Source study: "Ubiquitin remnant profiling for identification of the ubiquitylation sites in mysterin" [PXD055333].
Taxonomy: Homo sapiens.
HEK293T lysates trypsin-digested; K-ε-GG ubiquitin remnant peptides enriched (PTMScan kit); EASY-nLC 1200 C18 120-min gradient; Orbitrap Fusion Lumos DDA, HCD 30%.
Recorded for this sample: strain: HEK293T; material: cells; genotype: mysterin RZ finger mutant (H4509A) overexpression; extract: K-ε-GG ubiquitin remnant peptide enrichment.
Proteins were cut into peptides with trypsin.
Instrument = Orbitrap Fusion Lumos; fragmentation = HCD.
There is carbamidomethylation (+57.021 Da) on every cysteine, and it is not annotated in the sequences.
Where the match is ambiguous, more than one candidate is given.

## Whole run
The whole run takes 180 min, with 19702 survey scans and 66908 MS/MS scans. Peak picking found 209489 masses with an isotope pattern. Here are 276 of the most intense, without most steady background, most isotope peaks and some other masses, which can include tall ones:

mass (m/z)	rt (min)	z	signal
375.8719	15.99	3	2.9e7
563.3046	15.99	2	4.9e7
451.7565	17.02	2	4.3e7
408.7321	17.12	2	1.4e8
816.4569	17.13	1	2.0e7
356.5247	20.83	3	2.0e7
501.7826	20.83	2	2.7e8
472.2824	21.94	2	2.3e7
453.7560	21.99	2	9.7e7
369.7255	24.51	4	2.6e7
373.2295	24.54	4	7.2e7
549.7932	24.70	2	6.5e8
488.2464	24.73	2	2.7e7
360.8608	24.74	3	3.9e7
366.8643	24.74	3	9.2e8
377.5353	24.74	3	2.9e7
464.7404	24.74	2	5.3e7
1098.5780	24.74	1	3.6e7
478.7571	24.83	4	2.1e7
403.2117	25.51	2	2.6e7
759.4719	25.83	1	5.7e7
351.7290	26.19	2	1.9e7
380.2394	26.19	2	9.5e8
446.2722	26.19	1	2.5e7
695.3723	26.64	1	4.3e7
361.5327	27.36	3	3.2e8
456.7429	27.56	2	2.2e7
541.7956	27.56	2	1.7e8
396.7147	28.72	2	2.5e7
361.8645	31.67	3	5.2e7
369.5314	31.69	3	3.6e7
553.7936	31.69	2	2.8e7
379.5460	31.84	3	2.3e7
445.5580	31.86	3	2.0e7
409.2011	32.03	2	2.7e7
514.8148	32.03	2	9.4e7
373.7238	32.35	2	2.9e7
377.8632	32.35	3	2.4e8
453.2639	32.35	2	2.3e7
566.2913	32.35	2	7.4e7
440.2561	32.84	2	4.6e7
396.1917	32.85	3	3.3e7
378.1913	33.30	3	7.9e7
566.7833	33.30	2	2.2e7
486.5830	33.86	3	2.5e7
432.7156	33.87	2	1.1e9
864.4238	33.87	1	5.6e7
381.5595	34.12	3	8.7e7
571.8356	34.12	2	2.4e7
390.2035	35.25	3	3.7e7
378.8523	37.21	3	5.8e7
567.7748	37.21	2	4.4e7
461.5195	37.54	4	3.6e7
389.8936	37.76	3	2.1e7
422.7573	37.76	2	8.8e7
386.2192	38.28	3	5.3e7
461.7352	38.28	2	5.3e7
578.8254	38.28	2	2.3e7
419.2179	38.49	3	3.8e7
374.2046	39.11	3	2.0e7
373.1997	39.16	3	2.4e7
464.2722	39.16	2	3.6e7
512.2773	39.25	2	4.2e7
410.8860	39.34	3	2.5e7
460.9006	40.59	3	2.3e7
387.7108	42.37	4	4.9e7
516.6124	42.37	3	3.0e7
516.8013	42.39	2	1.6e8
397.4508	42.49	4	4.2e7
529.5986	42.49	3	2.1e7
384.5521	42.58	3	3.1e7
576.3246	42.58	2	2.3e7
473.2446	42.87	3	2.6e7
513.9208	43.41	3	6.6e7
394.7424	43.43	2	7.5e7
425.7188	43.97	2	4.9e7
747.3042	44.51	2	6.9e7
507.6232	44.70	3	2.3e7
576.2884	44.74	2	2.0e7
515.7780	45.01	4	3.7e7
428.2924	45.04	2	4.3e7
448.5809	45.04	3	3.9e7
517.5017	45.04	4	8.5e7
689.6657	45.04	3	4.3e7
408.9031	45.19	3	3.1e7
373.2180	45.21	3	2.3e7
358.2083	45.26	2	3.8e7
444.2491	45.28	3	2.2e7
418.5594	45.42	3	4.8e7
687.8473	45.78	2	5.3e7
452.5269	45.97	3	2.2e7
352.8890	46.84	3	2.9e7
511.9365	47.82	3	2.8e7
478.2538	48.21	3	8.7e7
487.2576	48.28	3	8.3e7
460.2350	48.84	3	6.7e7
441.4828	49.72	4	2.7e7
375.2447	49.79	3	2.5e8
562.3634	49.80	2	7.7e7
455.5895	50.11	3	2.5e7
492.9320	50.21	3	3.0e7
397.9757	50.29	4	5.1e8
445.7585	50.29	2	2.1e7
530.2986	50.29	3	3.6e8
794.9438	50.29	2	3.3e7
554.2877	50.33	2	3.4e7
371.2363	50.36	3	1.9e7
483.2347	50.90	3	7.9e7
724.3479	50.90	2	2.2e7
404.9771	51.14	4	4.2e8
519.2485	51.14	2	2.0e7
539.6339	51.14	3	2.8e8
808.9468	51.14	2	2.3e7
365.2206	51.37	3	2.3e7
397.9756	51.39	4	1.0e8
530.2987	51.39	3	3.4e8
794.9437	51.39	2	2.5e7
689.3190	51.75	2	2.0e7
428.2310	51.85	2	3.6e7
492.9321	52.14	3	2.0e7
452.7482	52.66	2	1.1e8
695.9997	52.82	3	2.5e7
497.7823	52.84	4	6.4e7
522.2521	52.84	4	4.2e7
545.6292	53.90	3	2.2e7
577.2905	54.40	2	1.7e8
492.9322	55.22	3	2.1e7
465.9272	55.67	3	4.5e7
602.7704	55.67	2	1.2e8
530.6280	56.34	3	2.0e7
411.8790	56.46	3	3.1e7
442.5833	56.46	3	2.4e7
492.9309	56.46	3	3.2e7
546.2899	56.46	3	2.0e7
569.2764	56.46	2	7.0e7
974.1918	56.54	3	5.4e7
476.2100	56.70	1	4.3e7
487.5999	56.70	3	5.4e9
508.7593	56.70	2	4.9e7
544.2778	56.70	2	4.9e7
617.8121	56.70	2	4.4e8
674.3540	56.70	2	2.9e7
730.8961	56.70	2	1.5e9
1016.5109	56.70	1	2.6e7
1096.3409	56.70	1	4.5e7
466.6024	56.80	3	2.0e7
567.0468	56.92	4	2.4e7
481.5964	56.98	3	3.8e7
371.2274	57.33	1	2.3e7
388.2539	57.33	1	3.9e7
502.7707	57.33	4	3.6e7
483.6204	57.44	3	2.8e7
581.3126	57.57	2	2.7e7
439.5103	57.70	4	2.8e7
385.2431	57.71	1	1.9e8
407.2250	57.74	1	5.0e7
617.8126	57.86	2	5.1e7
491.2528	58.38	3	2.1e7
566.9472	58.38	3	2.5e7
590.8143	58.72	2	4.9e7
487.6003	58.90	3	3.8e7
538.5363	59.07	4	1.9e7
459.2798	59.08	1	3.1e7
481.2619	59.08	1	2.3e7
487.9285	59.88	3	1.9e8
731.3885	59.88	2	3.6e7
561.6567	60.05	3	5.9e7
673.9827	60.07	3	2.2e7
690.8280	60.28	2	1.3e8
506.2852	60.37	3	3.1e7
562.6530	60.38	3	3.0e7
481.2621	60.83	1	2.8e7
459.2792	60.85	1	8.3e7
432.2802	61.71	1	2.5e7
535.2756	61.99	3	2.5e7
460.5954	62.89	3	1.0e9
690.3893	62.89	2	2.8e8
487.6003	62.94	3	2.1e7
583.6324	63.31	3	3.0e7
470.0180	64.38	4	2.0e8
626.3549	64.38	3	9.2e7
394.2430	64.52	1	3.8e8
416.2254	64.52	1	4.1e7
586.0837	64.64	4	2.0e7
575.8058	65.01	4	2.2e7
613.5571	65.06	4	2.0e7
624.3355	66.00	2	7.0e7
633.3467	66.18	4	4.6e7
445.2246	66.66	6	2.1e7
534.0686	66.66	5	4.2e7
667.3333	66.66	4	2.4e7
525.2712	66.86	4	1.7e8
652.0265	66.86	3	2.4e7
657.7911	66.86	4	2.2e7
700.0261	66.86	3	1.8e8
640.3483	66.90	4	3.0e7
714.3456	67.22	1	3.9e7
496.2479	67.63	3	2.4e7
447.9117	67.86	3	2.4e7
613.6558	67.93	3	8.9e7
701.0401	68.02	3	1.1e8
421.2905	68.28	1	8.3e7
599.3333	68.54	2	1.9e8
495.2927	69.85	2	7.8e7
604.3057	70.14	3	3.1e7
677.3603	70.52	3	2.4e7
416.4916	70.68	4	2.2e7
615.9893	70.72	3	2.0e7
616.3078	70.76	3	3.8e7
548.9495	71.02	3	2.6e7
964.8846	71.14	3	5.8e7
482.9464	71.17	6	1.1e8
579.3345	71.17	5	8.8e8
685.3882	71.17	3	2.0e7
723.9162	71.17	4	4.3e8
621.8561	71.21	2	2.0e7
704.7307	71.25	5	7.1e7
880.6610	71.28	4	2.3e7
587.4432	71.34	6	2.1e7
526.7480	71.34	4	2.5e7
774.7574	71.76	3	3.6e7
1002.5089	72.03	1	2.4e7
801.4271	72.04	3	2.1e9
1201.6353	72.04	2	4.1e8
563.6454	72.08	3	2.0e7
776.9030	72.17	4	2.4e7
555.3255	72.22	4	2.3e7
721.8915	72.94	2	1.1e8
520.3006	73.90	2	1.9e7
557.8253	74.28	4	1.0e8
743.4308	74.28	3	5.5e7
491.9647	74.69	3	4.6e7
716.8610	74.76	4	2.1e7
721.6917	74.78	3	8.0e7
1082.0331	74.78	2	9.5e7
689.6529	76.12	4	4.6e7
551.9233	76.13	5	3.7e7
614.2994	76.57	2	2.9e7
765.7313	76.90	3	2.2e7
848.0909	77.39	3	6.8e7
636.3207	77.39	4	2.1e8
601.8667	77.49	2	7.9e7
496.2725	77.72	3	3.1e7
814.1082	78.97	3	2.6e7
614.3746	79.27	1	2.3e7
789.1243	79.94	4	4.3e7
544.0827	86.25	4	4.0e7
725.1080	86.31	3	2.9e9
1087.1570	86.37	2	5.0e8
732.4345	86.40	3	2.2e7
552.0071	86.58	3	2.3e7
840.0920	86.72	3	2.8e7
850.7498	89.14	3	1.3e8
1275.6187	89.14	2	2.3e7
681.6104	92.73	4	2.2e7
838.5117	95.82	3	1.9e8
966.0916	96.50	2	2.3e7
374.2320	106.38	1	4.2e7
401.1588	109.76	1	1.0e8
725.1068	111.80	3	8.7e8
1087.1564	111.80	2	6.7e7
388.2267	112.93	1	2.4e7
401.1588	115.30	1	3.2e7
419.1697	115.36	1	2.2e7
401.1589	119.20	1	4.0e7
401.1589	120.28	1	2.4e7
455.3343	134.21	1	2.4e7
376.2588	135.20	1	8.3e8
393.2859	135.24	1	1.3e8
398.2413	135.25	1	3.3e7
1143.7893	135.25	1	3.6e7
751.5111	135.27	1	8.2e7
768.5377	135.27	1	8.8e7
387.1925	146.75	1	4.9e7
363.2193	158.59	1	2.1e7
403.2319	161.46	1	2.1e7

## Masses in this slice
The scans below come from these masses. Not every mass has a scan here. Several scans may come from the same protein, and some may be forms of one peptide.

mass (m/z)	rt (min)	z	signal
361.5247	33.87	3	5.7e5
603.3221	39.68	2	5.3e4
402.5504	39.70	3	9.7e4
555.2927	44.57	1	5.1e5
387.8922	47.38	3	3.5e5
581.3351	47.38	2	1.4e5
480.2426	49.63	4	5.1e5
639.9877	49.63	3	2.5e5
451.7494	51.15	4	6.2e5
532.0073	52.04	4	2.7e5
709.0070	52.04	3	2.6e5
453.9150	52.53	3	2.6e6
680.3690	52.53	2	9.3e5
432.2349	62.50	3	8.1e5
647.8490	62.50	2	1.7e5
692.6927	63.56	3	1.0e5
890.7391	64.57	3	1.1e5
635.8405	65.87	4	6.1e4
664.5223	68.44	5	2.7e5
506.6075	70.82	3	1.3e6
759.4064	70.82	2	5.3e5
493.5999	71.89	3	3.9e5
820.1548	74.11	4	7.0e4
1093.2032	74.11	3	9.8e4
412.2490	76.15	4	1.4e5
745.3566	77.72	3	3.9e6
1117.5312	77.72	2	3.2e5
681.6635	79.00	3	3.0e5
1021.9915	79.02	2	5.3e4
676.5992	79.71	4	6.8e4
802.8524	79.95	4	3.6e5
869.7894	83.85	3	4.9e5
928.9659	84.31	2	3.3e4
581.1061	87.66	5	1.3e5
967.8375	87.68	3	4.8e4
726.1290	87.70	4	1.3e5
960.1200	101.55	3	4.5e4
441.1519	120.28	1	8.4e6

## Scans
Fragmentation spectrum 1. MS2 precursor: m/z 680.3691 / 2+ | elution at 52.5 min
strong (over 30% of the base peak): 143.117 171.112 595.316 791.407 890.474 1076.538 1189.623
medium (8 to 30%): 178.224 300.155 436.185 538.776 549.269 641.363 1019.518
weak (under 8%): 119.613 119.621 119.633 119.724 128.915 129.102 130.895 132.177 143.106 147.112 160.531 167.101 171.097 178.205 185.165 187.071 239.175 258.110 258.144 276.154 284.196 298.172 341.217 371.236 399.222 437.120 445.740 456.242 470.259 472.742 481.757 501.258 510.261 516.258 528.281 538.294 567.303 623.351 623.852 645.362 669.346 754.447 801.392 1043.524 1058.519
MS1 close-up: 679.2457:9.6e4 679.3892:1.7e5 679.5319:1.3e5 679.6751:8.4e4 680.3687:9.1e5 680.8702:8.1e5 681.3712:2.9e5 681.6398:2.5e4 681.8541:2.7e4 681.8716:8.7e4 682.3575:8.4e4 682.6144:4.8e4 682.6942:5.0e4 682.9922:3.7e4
Possible peptides:
1. AVLGEVK[GG]LCEK 99%
Protein: Elongation factor 1-gamma (EEF1G, P26641)
What each peak is:
- y1-H2O, 129.102
- a2, 143.117
- y1, 147.112
- b2, 171.112
- internal GE, 187.071
- y2-H2O, 258.144
- y2, 276.154
- b3, 284.196
- internal LGE, 300.155
- b4, 341.217
- internal VLGE, 399.222
- y3, 436.185
- y6(2+), 445.740
- b5, 470.259
- y7-H2O(2+), 501.258
- y7(2+), 510.261
- internal K[GG]LC, 516.258
- y8(2+), 538.776
- y4, 549.269
- y9(2+), 595.316
- y5, 791.407
- y6, 890.474
- y7, 1019.518
- y8-H2O, 1058.519
- y8, 1076.538
- y9, 1189.623

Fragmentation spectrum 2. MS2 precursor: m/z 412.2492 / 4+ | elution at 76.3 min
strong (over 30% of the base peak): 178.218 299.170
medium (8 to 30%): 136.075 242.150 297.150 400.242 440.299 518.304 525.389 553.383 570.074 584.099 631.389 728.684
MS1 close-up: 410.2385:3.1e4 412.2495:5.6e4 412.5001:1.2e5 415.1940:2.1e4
Possible peptides:
1. RILGLLDAYLK[GG]TR 90%
Protein: Elongation factor 1-gamma (EEF1G, P26641)
What each peak is:
- imm. Y, 136.075
- b4, 440.299
- y3, 518.304
- a5, 525.389
- b5, 553.383
- y4, 631.389

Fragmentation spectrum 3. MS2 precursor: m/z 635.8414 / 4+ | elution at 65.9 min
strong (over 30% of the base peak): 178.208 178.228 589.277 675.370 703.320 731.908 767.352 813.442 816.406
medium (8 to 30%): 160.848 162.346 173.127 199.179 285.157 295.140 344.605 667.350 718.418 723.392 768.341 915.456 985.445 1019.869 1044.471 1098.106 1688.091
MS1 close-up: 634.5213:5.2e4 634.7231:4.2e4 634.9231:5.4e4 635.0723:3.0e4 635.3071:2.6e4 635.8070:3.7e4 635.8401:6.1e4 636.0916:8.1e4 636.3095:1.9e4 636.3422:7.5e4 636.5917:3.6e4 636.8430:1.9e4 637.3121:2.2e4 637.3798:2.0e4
Possible peptides:
1. IK[GG]ERPALNAQGGIYVINPEMGR 90%
Protein: Microfibril-associated glycoprotein 3 (MFAP3, P55082)
What each peak is:
- y5(2+), 295.140
- y5, 589.277
- b12(2+), 675.370
- y6, 703.320
- b13-NH3(2+), 723.392
- b13(2+), 731.908
- b14(2+), 813.442
- y7, 816.406

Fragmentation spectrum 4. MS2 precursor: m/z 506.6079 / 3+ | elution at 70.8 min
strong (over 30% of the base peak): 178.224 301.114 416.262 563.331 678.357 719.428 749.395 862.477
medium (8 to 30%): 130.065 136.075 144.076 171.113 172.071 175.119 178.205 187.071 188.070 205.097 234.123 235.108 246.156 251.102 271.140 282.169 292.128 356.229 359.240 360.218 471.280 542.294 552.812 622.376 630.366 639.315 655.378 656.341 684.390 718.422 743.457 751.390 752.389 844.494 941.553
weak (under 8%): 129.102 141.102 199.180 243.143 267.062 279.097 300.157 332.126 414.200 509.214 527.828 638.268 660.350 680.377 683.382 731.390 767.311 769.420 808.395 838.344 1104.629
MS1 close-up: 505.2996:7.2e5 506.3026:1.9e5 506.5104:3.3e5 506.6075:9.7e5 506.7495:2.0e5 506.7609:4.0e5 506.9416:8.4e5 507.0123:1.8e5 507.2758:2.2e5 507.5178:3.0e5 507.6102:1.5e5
Possible peptides:
1. NGELK[GG]LADFGLAR 99%
Protein: Cyclin-dependent kinase 5 (CDK5, Q00535)
What each peak is:
- a2, 144.076
- internal GL, 171.113
- b2, 172.071
- y1, 175.119
- internal GE, 187.071
- internal FG, 205.097
- y2, 246.156
- y5(2+), 282.169
- internal GEL, 300.157
- b3, 301.114
- internal LK[GG], 356.229
- y3, 359.240
- b4, 414.200
- y4, 416.262
- internal GELK[GG], 542.294
- y9(2+), 552.812
- y5, 563.331
- b5-NH3, 639.315
- b5, 656.341
- y6-H2O, 660.350
- y6, 678.357
- y7-H2O, 731.390
- y7, 749.395
- b6-NH3, 752.389
- b6, 769.420
- y8, 862.477

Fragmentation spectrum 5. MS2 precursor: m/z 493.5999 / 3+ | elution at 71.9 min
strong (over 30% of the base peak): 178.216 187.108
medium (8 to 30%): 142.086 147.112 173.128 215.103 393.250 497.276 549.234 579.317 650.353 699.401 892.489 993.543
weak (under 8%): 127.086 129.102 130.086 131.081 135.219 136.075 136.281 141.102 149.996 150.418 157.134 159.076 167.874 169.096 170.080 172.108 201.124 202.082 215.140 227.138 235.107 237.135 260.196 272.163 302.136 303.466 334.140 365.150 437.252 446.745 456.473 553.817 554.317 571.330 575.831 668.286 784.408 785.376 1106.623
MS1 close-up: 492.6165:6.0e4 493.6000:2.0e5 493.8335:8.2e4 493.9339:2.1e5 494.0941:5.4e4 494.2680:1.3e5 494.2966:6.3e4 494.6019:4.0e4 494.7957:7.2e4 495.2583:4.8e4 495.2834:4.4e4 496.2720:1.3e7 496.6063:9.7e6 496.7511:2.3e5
Possible peptides:
1. DVSALTK[GG]AADFVK 99%
Protein: RNA-binding protein PNO1 (PNO1, Q9NRX1)
What each peak is:
- y1-H2O, 129.102
- y1-NH3, 130.086
- internal SA-CO, 131.081
- y1, 147.112
- internal SA, 159.076
- a2, 187.108
- b2, 215.103
- internal LT, 215.140
- internal SAL, 272.163
- b3, 302.136
- internal ADF, 334.140
- y3, 393.250
- y7(2+), 446.745
- y8(2+), 497.276
- y9(2+), 553.817
- y9(2+) iso1, 554.317
- y5, 579.317
- y6, 650.353
- y7, 892.489
- y8, 993.543
- y9, 1106.623

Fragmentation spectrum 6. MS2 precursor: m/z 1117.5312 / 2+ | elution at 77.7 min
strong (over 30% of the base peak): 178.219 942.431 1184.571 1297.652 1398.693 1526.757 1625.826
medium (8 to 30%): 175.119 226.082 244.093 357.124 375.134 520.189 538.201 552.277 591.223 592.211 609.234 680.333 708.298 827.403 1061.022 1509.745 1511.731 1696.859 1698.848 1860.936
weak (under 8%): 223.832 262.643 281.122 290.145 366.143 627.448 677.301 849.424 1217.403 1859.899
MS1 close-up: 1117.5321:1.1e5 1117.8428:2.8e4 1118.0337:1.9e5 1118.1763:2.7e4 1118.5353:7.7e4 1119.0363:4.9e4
Possible peptides:
1. ENMYAVQTLK[GG]DFQYVDR 99%
Protein: Epsin-1 (EPN1, Q9Y6I3)
What each peak is:
- y1, 175.119
- b2-H2O, 226.082
- b2, 244.093
- y2, 290.145
- b3-H2O, 357.124
- b3, 375.134
- b4-H2O, 520.189
- b4, 538.201
- y4, 552.277
- b5-H2O, 591.223
- b5-NH3, 592.211
- b5, 609.234
- y5, 680.333
- b6, 708.298
- y6, 827.403
- y7, 942.431
- y8, 1184.571
- y9, 1297.652
- y10, 1398.693
- y11-NH3, 1509.745
- y11, 1526.757
- y12, 1625.826
- y13, 1696.859
- y14, 1859.899

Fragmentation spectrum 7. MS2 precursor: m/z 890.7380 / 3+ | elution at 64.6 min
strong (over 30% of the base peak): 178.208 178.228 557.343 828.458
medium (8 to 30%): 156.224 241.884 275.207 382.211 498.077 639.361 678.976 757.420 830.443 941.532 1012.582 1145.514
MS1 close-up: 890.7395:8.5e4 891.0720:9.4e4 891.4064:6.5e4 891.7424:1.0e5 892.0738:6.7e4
Possible peptides:
1. AAAPAPEEEMDECEQALAAEPK[GG]AK 85%
Protein: Elongation factor 1-gamma (EEF1G, P26641)
What each peak is:
- b5, 382.211
- y4, 557.343
- y6, 757.420
- y7, 828.458
- y8, 941.532
- y9, 1012.582

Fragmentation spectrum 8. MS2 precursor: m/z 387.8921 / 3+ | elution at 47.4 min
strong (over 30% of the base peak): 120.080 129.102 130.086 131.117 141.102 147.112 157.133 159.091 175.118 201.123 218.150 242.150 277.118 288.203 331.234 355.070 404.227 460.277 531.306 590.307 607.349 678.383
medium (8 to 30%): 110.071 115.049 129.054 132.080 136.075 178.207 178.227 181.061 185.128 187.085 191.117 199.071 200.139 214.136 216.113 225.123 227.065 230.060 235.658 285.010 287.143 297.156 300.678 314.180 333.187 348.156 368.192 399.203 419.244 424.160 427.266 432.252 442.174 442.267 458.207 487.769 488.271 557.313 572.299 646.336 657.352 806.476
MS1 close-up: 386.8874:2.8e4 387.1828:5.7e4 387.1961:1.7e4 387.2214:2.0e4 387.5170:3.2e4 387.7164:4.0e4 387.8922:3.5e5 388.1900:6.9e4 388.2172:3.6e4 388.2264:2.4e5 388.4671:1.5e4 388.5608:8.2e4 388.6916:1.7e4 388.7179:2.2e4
Possible peptides:
1. LQK[GG]AFEIAK 99%
Protein: Microfibril-associated glycoprotein 3 (MFAP3, P55082) (or a close relative)
What each peak is:
- imm. F, 120.080
- y1-H2O, 129.102
- y1-NH3, 130.086
- y1, 147.112
- y2-H2O, 200.139
- y2-NH3, 201.123
- y2, 218.150
- b2-NH3, 225.123
- b2, 242.150
- y3, 331.234
- internal AFE, 348.156
- y4-H2O, 442.267
- y4, 460.277
- y5, 607.349
- y6, 678.383

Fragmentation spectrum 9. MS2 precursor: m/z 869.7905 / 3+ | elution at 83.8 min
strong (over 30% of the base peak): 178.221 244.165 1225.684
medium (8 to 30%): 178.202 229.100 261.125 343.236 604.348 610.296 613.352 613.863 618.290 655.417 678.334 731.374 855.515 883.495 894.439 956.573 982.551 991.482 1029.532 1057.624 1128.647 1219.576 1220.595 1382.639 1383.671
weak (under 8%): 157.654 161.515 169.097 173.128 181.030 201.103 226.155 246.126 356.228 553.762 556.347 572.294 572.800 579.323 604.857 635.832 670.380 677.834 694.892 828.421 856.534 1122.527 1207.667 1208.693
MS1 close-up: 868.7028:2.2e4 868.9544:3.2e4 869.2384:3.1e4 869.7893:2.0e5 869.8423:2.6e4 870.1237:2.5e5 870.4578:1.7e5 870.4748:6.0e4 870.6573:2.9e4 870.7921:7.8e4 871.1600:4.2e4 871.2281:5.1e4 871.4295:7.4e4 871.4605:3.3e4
Possible peptides:
1. LPDYK[GG]PYPMYPATTSLVNVVPK 99%
Protein: Cyclin-dependent kinase 5 (CDK5, Q00535)
What each peak is:
- y2-H2O, 226.155
- y2, 244.165
- y3, 343.236
- y5, 556.347
- y12-H2O(2+), 604.348
- y12-NH3(2+), 604.857
- b9(2+), 610.296
- y12(2+), 613.352
- internal PDYK[GG], 618.290
- y6, 655.417
- y13(2+), 694.892
- b5, 731.374
- b6, 828.421
- y8, 855.515
- y9, 956.573
- b7, 991.482
- y10, 1057.624
- y11, 1128.647
- y12-NH3, 1208.693
- b9, 1219.576
- b10, 1382.639

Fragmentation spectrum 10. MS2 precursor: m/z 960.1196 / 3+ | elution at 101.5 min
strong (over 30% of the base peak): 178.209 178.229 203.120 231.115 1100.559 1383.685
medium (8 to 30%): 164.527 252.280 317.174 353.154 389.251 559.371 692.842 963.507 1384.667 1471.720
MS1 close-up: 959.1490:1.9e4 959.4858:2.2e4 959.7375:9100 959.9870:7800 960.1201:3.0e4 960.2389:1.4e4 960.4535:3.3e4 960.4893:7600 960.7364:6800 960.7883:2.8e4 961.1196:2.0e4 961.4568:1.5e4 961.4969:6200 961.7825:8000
Possible peptides:
1. MVMPSWFDLMGLSPDAPEDEAGIK[GG]K 55%
Protein: Acyl-protein thioesterase 2 (LYPLA2, O95372), if the peptide is right
What each peak is:
- a2, 203.120
- b2, 231.115
- y2, 389.251
- y9, 1100.559
- y12, 1383.685

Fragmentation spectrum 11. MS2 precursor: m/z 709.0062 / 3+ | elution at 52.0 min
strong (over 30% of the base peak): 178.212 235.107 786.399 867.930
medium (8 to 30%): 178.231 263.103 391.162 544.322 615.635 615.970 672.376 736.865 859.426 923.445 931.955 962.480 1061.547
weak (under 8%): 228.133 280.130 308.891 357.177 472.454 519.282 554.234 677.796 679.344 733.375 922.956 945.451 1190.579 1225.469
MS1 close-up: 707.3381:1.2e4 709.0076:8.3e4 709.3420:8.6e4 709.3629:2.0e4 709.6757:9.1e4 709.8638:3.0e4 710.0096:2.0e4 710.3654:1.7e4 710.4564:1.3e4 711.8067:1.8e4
Possible peptides:
1. DFQYVDRDGK[GG]DQGVNVR 90%
Protein: Epsin-1 (EPN1, Q9Y6I3)
What each peak is:
- a2, 235.107
- b2, 263.103
- b3, 391.162
- y5, 544.322
- b4, 554.234
- y6, 672.376
- y11(2+), 679.344
- y12(2+), 736.865
- y13(2+), 786.399
- y14-NH3(2+), 859.426
- y14(2+), 867.930
- y15-H2O(2+), 922.956
- y15-NH3(2+), 923.445
- y15(2+), 931.955

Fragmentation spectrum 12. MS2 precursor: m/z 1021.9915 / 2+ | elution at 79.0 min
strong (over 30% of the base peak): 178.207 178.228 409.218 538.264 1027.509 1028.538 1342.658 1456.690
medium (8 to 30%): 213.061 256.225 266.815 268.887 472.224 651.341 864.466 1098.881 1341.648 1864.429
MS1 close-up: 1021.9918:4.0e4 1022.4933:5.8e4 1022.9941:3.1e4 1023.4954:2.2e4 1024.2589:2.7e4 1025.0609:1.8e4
Possible peptides:
1. VMNK[GG]DQWYNVLEFSR 99%
Protein: DCN1-like protein 5 (DCUN1D5, Q9BTE7)
What each peak is:
- y3, 409.218
- y4, 538.264
- y5, 651.341
- y7, 864.466
- y8, 1027.509
- y10, 1341.648
- y10 iso1, 1342.658
- y11, 1456.690

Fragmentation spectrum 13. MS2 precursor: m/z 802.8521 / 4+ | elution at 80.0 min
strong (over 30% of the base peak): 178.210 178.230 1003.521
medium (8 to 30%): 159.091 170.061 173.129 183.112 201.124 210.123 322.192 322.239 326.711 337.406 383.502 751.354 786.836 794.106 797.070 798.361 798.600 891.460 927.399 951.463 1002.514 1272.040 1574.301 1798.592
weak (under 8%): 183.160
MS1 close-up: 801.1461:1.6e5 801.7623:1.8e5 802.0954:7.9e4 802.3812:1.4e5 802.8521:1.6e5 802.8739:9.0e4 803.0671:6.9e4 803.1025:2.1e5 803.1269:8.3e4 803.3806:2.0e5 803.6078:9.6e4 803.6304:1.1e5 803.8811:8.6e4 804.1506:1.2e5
Possible peptides: no reliable match

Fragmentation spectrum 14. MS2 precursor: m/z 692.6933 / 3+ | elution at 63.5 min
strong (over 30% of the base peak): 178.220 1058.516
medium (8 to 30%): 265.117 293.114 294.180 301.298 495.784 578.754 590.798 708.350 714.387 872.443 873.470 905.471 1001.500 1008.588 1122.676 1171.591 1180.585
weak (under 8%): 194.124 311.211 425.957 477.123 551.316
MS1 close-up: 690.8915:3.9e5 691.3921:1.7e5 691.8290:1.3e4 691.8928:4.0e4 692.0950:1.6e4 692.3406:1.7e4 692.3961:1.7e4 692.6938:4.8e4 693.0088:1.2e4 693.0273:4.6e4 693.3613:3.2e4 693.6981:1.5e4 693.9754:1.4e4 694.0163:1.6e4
Possible peptides:
1. YEKLEK[GG]IGEGTYGTVFK 65%
2. YEK[GG]LEKIGEGTYGTVFK 35%
The site of the modification is ambiguous.
Protein: Cyclin-dependent kinase 5 (CDK5, Q00535)
What each peak is (first sequence):
- a2, 265.117
- b2, 293.114
- y2, 294.180
- y5, 551.316
- y6, 714.387
- y8, 872.443
- b6, 905.471
- y9, 1001.500
- y10, 1058.516
- y11, 1171.591

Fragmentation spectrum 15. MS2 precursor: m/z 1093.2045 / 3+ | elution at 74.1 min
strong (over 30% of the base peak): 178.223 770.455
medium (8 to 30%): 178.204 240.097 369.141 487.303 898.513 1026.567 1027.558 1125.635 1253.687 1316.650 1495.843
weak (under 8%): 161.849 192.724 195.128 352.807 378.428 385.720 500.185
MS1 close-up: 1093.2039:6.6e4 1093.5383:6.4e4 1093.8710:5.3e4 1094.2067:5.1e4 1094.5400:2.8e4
Possible peptides:
1. EQEMQECTTQIQYLK[GG]QVQQPSVAQLR 90%
Protein: Pre-mRNA-splicing regulator WTAP (WTAP, Q15007)
What each peak is:
- b2-H2O, 240.097
- b3-H2O, 369.141
- y4, 487.303
- b4-H2O, 500.185
- y7, 770.455
- y8, 898.513
- y9, 1026.567
- y10, 1125.635
- y11, 1253.687
- y12, 1495.843

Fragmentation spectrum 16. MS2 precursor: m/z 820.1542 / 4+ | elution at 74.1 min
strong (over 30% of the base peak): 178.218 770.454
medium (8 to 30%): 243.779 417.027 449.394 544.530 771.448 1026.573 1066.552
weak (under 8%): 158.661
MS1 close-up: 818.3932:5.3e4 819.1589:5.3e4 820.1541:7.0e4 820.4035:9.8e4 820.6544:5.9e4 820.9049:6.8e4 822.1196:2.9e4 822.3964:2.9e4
Possible peptides:
1. EQEMQECTTQIQYLK[GG]QVQQPSVAQLR 60%
Protein: Pre-mRNA-splicing regulator WTAP (WTAP, Q15007), if the peptide is right
What each peak is:
- y7, 770.454
- y9, 1026.573

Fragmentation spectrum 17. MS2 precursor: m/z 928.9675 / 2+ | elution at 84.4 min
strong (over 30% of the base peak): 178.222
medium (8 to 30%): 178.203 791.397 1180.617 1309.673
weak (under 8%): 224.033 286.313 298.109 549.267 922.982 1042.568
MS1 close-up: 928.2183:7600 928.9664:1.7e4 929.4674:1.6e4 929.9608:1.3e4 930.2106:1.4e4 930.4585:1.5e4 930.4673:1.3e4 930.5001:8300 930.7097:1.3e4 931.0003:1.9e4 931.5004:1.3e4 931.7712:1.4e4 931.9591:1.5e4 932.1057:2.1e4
Possible peptides:
1. AMTLMEYLIK[GG]TGSER 90%
Protein: Epsin-1 (EPN1, Q9Y6I3)
What each peak is:
- y5, 549.267
- y6, 791.397
- y9, 1180.617
- y10, 1309.673

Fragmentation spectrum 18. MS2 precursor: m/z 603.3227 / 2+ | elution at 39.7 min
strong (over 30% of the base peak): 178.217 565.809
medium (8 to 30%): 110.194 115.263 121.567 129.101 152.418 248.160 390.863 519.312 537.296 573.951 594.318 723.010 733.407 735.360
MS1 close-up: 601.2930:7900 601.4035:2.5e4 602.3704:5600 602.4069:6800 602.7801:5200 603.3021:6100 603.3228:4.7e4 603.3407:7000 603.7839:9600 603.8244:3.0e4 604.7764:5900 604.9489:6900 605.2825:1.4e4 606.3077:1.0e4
Possible peptides:
1. ETK[GG]DVSALTK 90%
Protein: RNA-binding protein PNO1 (PNO1, Q9NRX1)
What each peak is:
- y1-H2O, 129.101
- y2, 248.160
- y5, 519.312
- prec-H2O(2+), 594.318
- y7, 733.407

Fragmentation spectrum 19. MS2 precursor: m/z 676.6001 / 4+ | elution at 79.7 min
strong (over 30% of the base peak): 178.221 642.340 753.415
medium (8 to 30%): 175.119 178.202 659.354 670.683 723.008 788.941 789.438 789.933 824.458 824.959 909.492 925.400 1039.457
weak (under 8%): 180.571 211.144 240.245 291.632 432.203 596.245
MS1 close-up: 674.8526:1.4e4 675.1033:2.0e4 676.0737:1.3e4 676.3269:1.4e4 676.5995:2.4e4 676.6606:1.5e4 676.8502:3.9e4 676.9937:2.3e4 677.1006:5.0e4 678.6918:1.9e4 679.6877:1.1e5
Possible peptides:
1. EK[GG]PEEESLAAPTWLVHLQQVER 90%
Protein: Protein transport protein Sec16A (SEC16A, O15027)
What each peak is:
- y1, 175.119
- y5, 659.354
- y12(2+), 753.415
- y13(2+), 788.941
- y13(2+) iso1, 789.438
- y13(2+) iso2, 789.933
- y14(2+), 824.458
- y14(2+) iso1, 824.959
- y7, 909.492
- b7-H2O, 925.400
- b8-NH3, 1039.457

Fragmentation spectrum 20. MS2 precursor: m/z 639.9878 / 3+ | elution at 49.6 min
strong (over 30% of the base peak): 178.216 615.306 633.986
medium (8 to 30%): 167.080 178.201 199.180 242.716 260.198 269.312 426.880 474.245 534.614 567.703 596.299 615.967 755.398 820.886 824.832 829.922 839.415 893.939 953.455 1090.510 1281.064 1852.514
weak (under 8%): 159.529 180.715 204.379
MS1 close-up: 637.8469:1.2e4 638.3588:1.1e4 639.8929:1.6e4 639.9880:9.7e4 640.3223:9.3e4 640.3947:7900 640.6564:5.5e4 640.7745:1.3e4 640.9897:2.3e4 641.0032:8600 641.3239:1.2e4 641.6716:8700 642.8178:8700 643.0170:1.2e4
Possible peptides:
1. QMK[GG]NIVHNYSEAEIK 90%
Protein: Epsin-1 (EPN1, Q9Y6I3)
What each peak is:
- y2, 260.198
- a3, 474.245
- prec-H2O(3+), 633.986
- b13-H2O(2+), 820.886
- y13(2+), 829.922
- y7, 839.415
- y8, 953.455
- y9, 1090.510

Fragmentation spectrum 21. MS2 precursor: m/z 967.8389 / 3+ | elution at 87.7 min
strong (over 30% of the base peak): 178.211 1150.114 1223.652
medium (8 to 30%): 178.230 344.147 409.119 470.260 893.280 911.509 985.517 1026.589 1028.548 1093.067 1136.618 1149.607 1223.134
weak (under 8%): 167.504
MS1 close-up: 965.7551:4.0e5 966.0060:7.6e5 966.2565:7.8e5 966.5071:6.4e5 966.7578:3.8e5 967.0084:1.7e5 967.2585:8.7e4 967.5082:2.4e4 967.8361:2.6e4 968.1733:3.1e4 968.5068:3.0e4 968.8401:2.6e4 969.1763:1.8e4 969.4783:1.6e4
Possible peptides:
1. LDDLFLESFEITDVKPLK[GG]GDHLSR 90%
Protein: RNA-binding protein PNO1 (PNO1, Q9NRX1)
What each peak is:
- b3, 344.147
- y17(2+), 1028.548
- y18(2+), 1093.067
- y9, 1136.618
- y19(2+), 1149.607
- y19(2+) iso1, 1150.114
- y20(2+), 1223.134

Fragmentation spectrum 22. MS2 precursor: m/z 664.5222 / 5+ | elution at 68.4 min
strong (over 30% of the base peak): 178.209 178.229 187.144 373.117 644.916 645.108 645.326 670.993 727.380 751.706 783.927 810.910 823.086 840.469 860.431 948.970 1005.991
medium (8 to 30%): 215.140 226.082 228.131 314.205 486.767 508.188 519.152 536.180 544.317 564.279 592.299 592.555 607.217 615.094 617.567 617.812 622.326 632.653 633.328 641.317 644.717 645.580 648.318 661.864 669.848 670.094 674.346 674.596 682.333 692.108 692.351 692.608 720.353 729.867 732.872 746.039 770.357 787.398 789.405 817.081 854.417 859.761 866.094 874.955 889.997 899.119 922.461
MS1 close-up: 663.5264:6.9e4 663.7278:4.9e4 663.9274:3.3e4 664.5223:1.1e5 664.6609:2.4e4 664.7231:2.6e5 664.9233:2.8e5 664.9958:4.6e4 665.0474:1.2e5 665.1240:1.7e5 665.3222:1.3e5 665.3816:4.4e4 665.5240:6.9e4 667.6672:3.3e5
Possible peptides:
1. ENM[Oxidation]YAVQTLK[GG]DFQYVDRDGKDQGVNVR 90%
Protein: Epsin-1 (EPN1, Q9Y6I3)
What each peak is:
- b2-H2O, 226.082
- b3-H2O, 373.117
- y9(2+), 486.767
- b4-H2O, 536.180
- y5, 544.317
- b5-H2O, 607.217
- y11(2+), 622.326
- y16(3+), 632.653
- y17(3+), 670.993
- y18(3+), 751.706
- y7, 787.398
- y19(3+), 789.405
- y14(2+), 810.910
- y20(3+), 823.086
- y23(3+), 922.461
- y17(2+), 1005.991

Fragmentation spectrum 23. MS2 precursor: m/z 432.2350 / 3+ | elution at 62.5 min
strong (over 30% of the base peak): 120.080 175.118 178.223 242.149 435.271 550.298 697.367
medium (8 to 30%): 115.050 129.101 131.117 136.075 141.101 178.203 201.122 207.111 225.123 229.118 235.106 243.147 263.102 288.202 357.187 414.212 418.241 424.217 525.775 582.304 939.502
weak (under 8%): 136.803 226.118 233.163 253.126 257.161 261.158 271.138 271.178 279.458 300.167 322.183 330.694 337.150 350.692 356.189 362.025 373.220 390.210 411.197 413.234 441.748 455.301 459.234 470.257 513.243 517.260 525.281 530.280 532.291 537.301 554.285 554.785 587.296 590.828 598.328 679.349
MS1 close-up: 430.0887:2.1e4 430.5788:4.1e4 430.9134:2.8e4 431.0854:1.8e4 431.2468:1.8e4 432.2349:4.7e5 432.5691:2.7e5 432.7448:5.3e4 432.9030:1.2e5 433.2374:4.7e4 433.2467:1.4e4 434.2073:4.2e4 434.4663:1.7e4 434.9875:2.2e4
Possible peptides:
1. LQNK[GG]FDFLR 99%
Protein: DCN1-like protein 5 (DCUN1D5, Q9BTE7)
What each peak is:
- imm. F, 120.080
- y1, 175.118
- b2-NH3, 225.123
- internal FL-CO, 233.163
- internal FD-CO, 235.106
- b2, 242.149
- internal FL, 261.158
- internal FD, 263.102
- y2-NH3, 271.178
- y2, 288.202
- b3, 356.189
- internal NK[GG], 357.187
- internal K[GG]F, 390.210
- y3-NH3, 418.241
- y3, 435.271
- y6(2+), 470.257
- y4-H2O, 532.291
- y4, 550.298
- y8-H2O(2+), 582.304
- b4, 598.328
- y5-H2O, 679.349
- y5, 697.367
- y6, 939.502

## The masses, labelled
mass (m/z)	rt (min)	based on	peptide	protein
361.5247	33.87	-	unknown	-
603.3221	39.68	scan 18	ETK[GG]DVSALTK	PNO1
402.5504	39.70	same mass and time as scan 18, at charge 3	ETK[GG]DVSALTK	PNO1
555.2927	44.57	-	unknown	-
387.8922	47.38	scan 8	LQK[GG]AFEIAK	MFAP3 (or a close relative)
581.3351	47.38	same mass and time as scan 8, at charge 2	LQK[GG]AFEIAK	MFAP3 (or a close relative)
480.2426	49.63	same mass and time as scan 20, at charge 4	QMK[GG]NIVHNYSEAEIK	EPN1
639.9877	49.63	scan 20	QMK[GG]NIVHNYSEAEIK	EPN1
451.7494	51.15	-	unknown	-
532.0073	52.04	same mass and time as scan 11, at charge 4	DFQYVDRDGK[GG]DQGVNVR	EPN1
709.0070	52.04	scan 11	DFQYVDRDGK[GG]DQGVNVR	EPN1
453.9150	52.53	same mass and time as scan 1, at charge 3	AVLGEVK[GG]LCEK	EEF1G
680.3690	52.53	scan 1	AVLGEVK[GG]LCEK	EEF1G
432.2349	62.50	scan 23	LQNK[GG]FDFLR	DCUN1D5
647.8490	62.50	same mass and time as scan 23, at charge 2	LQNK[GG]FDFLR	DCUN1D5
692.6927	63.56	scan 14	YEKLEK[GG]IGEGTYGTVFK (site uncertain)	CDK5
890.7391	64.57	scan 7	AAAPAPEEEMDECEQALAAEPK[GG]AK	EEF1G
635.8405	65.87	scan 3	IK[GG]ERPALNAQGGIYVINPEMGR	MFAP3
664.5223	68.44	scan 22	ENM[Oxidation]YAVQTLK[GG]DFQYVDRDGKDQGVNVR	EPN1
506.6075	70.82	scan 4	NGELK[GG]LADFGLAR	CDK5
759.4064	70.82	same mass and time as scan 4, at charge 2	NGELK[GG]LADFGLAR	CDK5
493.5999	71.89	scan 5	DVSALTK[GG]AADFVK	PNO1
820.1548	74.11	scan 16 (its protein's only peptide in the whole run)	EQEMQECTTQIQYLK[GG]QVQQPSVAQLR (uncertain)	WTAP, if the peptide is right (rests on one peptide)
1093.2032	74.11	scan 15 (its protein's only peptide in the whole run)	EQEMQECTTQIQYLK[GG]QVQQPSVAQLR	WTAP (rests on one peptide)
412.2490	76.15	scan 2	RILGLLDAYLK[GG]TR	EEF1G
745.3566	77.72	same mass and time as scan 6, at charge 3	ENMYAVQTLK[GG]DFQYVDR	EPN1
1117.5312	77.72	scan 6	ENMYAVQTLK[GG]DFQYVDR	EPN1
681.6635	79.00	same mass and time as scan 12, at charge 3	VMNK[GG]DQWYNVLEFSR	DCUN1D5
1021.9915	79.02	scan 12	VMNK[GG]DQWYNVLEFSR	DCUN1D5
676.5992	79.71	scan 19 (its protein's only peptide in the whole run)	EK[GG]PEEESLAAPTWLVHLQQVER	SEC16A (rests on one peptide)
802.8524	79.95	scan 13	unknown	-
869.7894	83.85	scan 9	LPDYK[GG]PYPMYPATTSLVNVVPK	CDK5
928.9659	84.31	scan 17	AMTLMEYLIK[GG]TGSER	EPN1
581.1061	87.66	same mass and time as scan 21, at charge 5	LDDLFLESFEITDVKPLK[GG]GDHLSR	PNO1
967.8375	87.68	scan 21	LDDLFLESFEITDVKPLK[GG]GDHLSR	PNO1
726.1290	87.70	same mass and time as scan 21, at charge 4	LDDLFLESFEITDVKPLK[GG]GDHLSR	PNO1
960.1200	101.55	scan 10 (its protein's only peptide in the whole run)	MVMPSWFDLMGLSPDAPEDEAGIK[GG]K (uncertain)	LYPLA2, if the peptide is right (rests on one peptide)
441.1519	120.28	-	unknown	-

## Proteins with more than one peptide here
- Scans 1, 2 and 7: 3 peptides of Elongation factor 1-gamma (EEF1G, P26641). These scans cover residues 137-149, 202-212 and 254-277 of its 437 residues.
- Scans 3 and 8: 2 peptides of Microfibril-associated glycoprotein 3 (MFAP3, P55082). These scans cover residues 196-204 and 271-292 of its 362 residues. 1 of the peptides could also come from a close relative.
- Scans 4, 9 and 14: 3 peptides of Cyclin-dependent kinase 5 (CDK5, Q00535). These scans cover residues 4-20, 137-149 and 233-254 of its 292 residues.
- Scans 5, 18 and 21: 3 peptides of RNA-binding protein PNO1 (PNO1, Q9NRX1). These scans cover residues 123-138 and 155-178 of its 252 residues.
- Scans 6, 11, 17, 20 and 22: 5 peptides of Epsin-1 (EPN1, Q9Y6I3). These scans cover residues 9-23, 77-91 and 98-124 of its 576 residues.
- Scans 12 and 23: 2 peptides of DCN1-like protein 5 (DCUN1D5, Q9BTE7). These scans cover residues 121-129 and 191-205 of its 237 residues.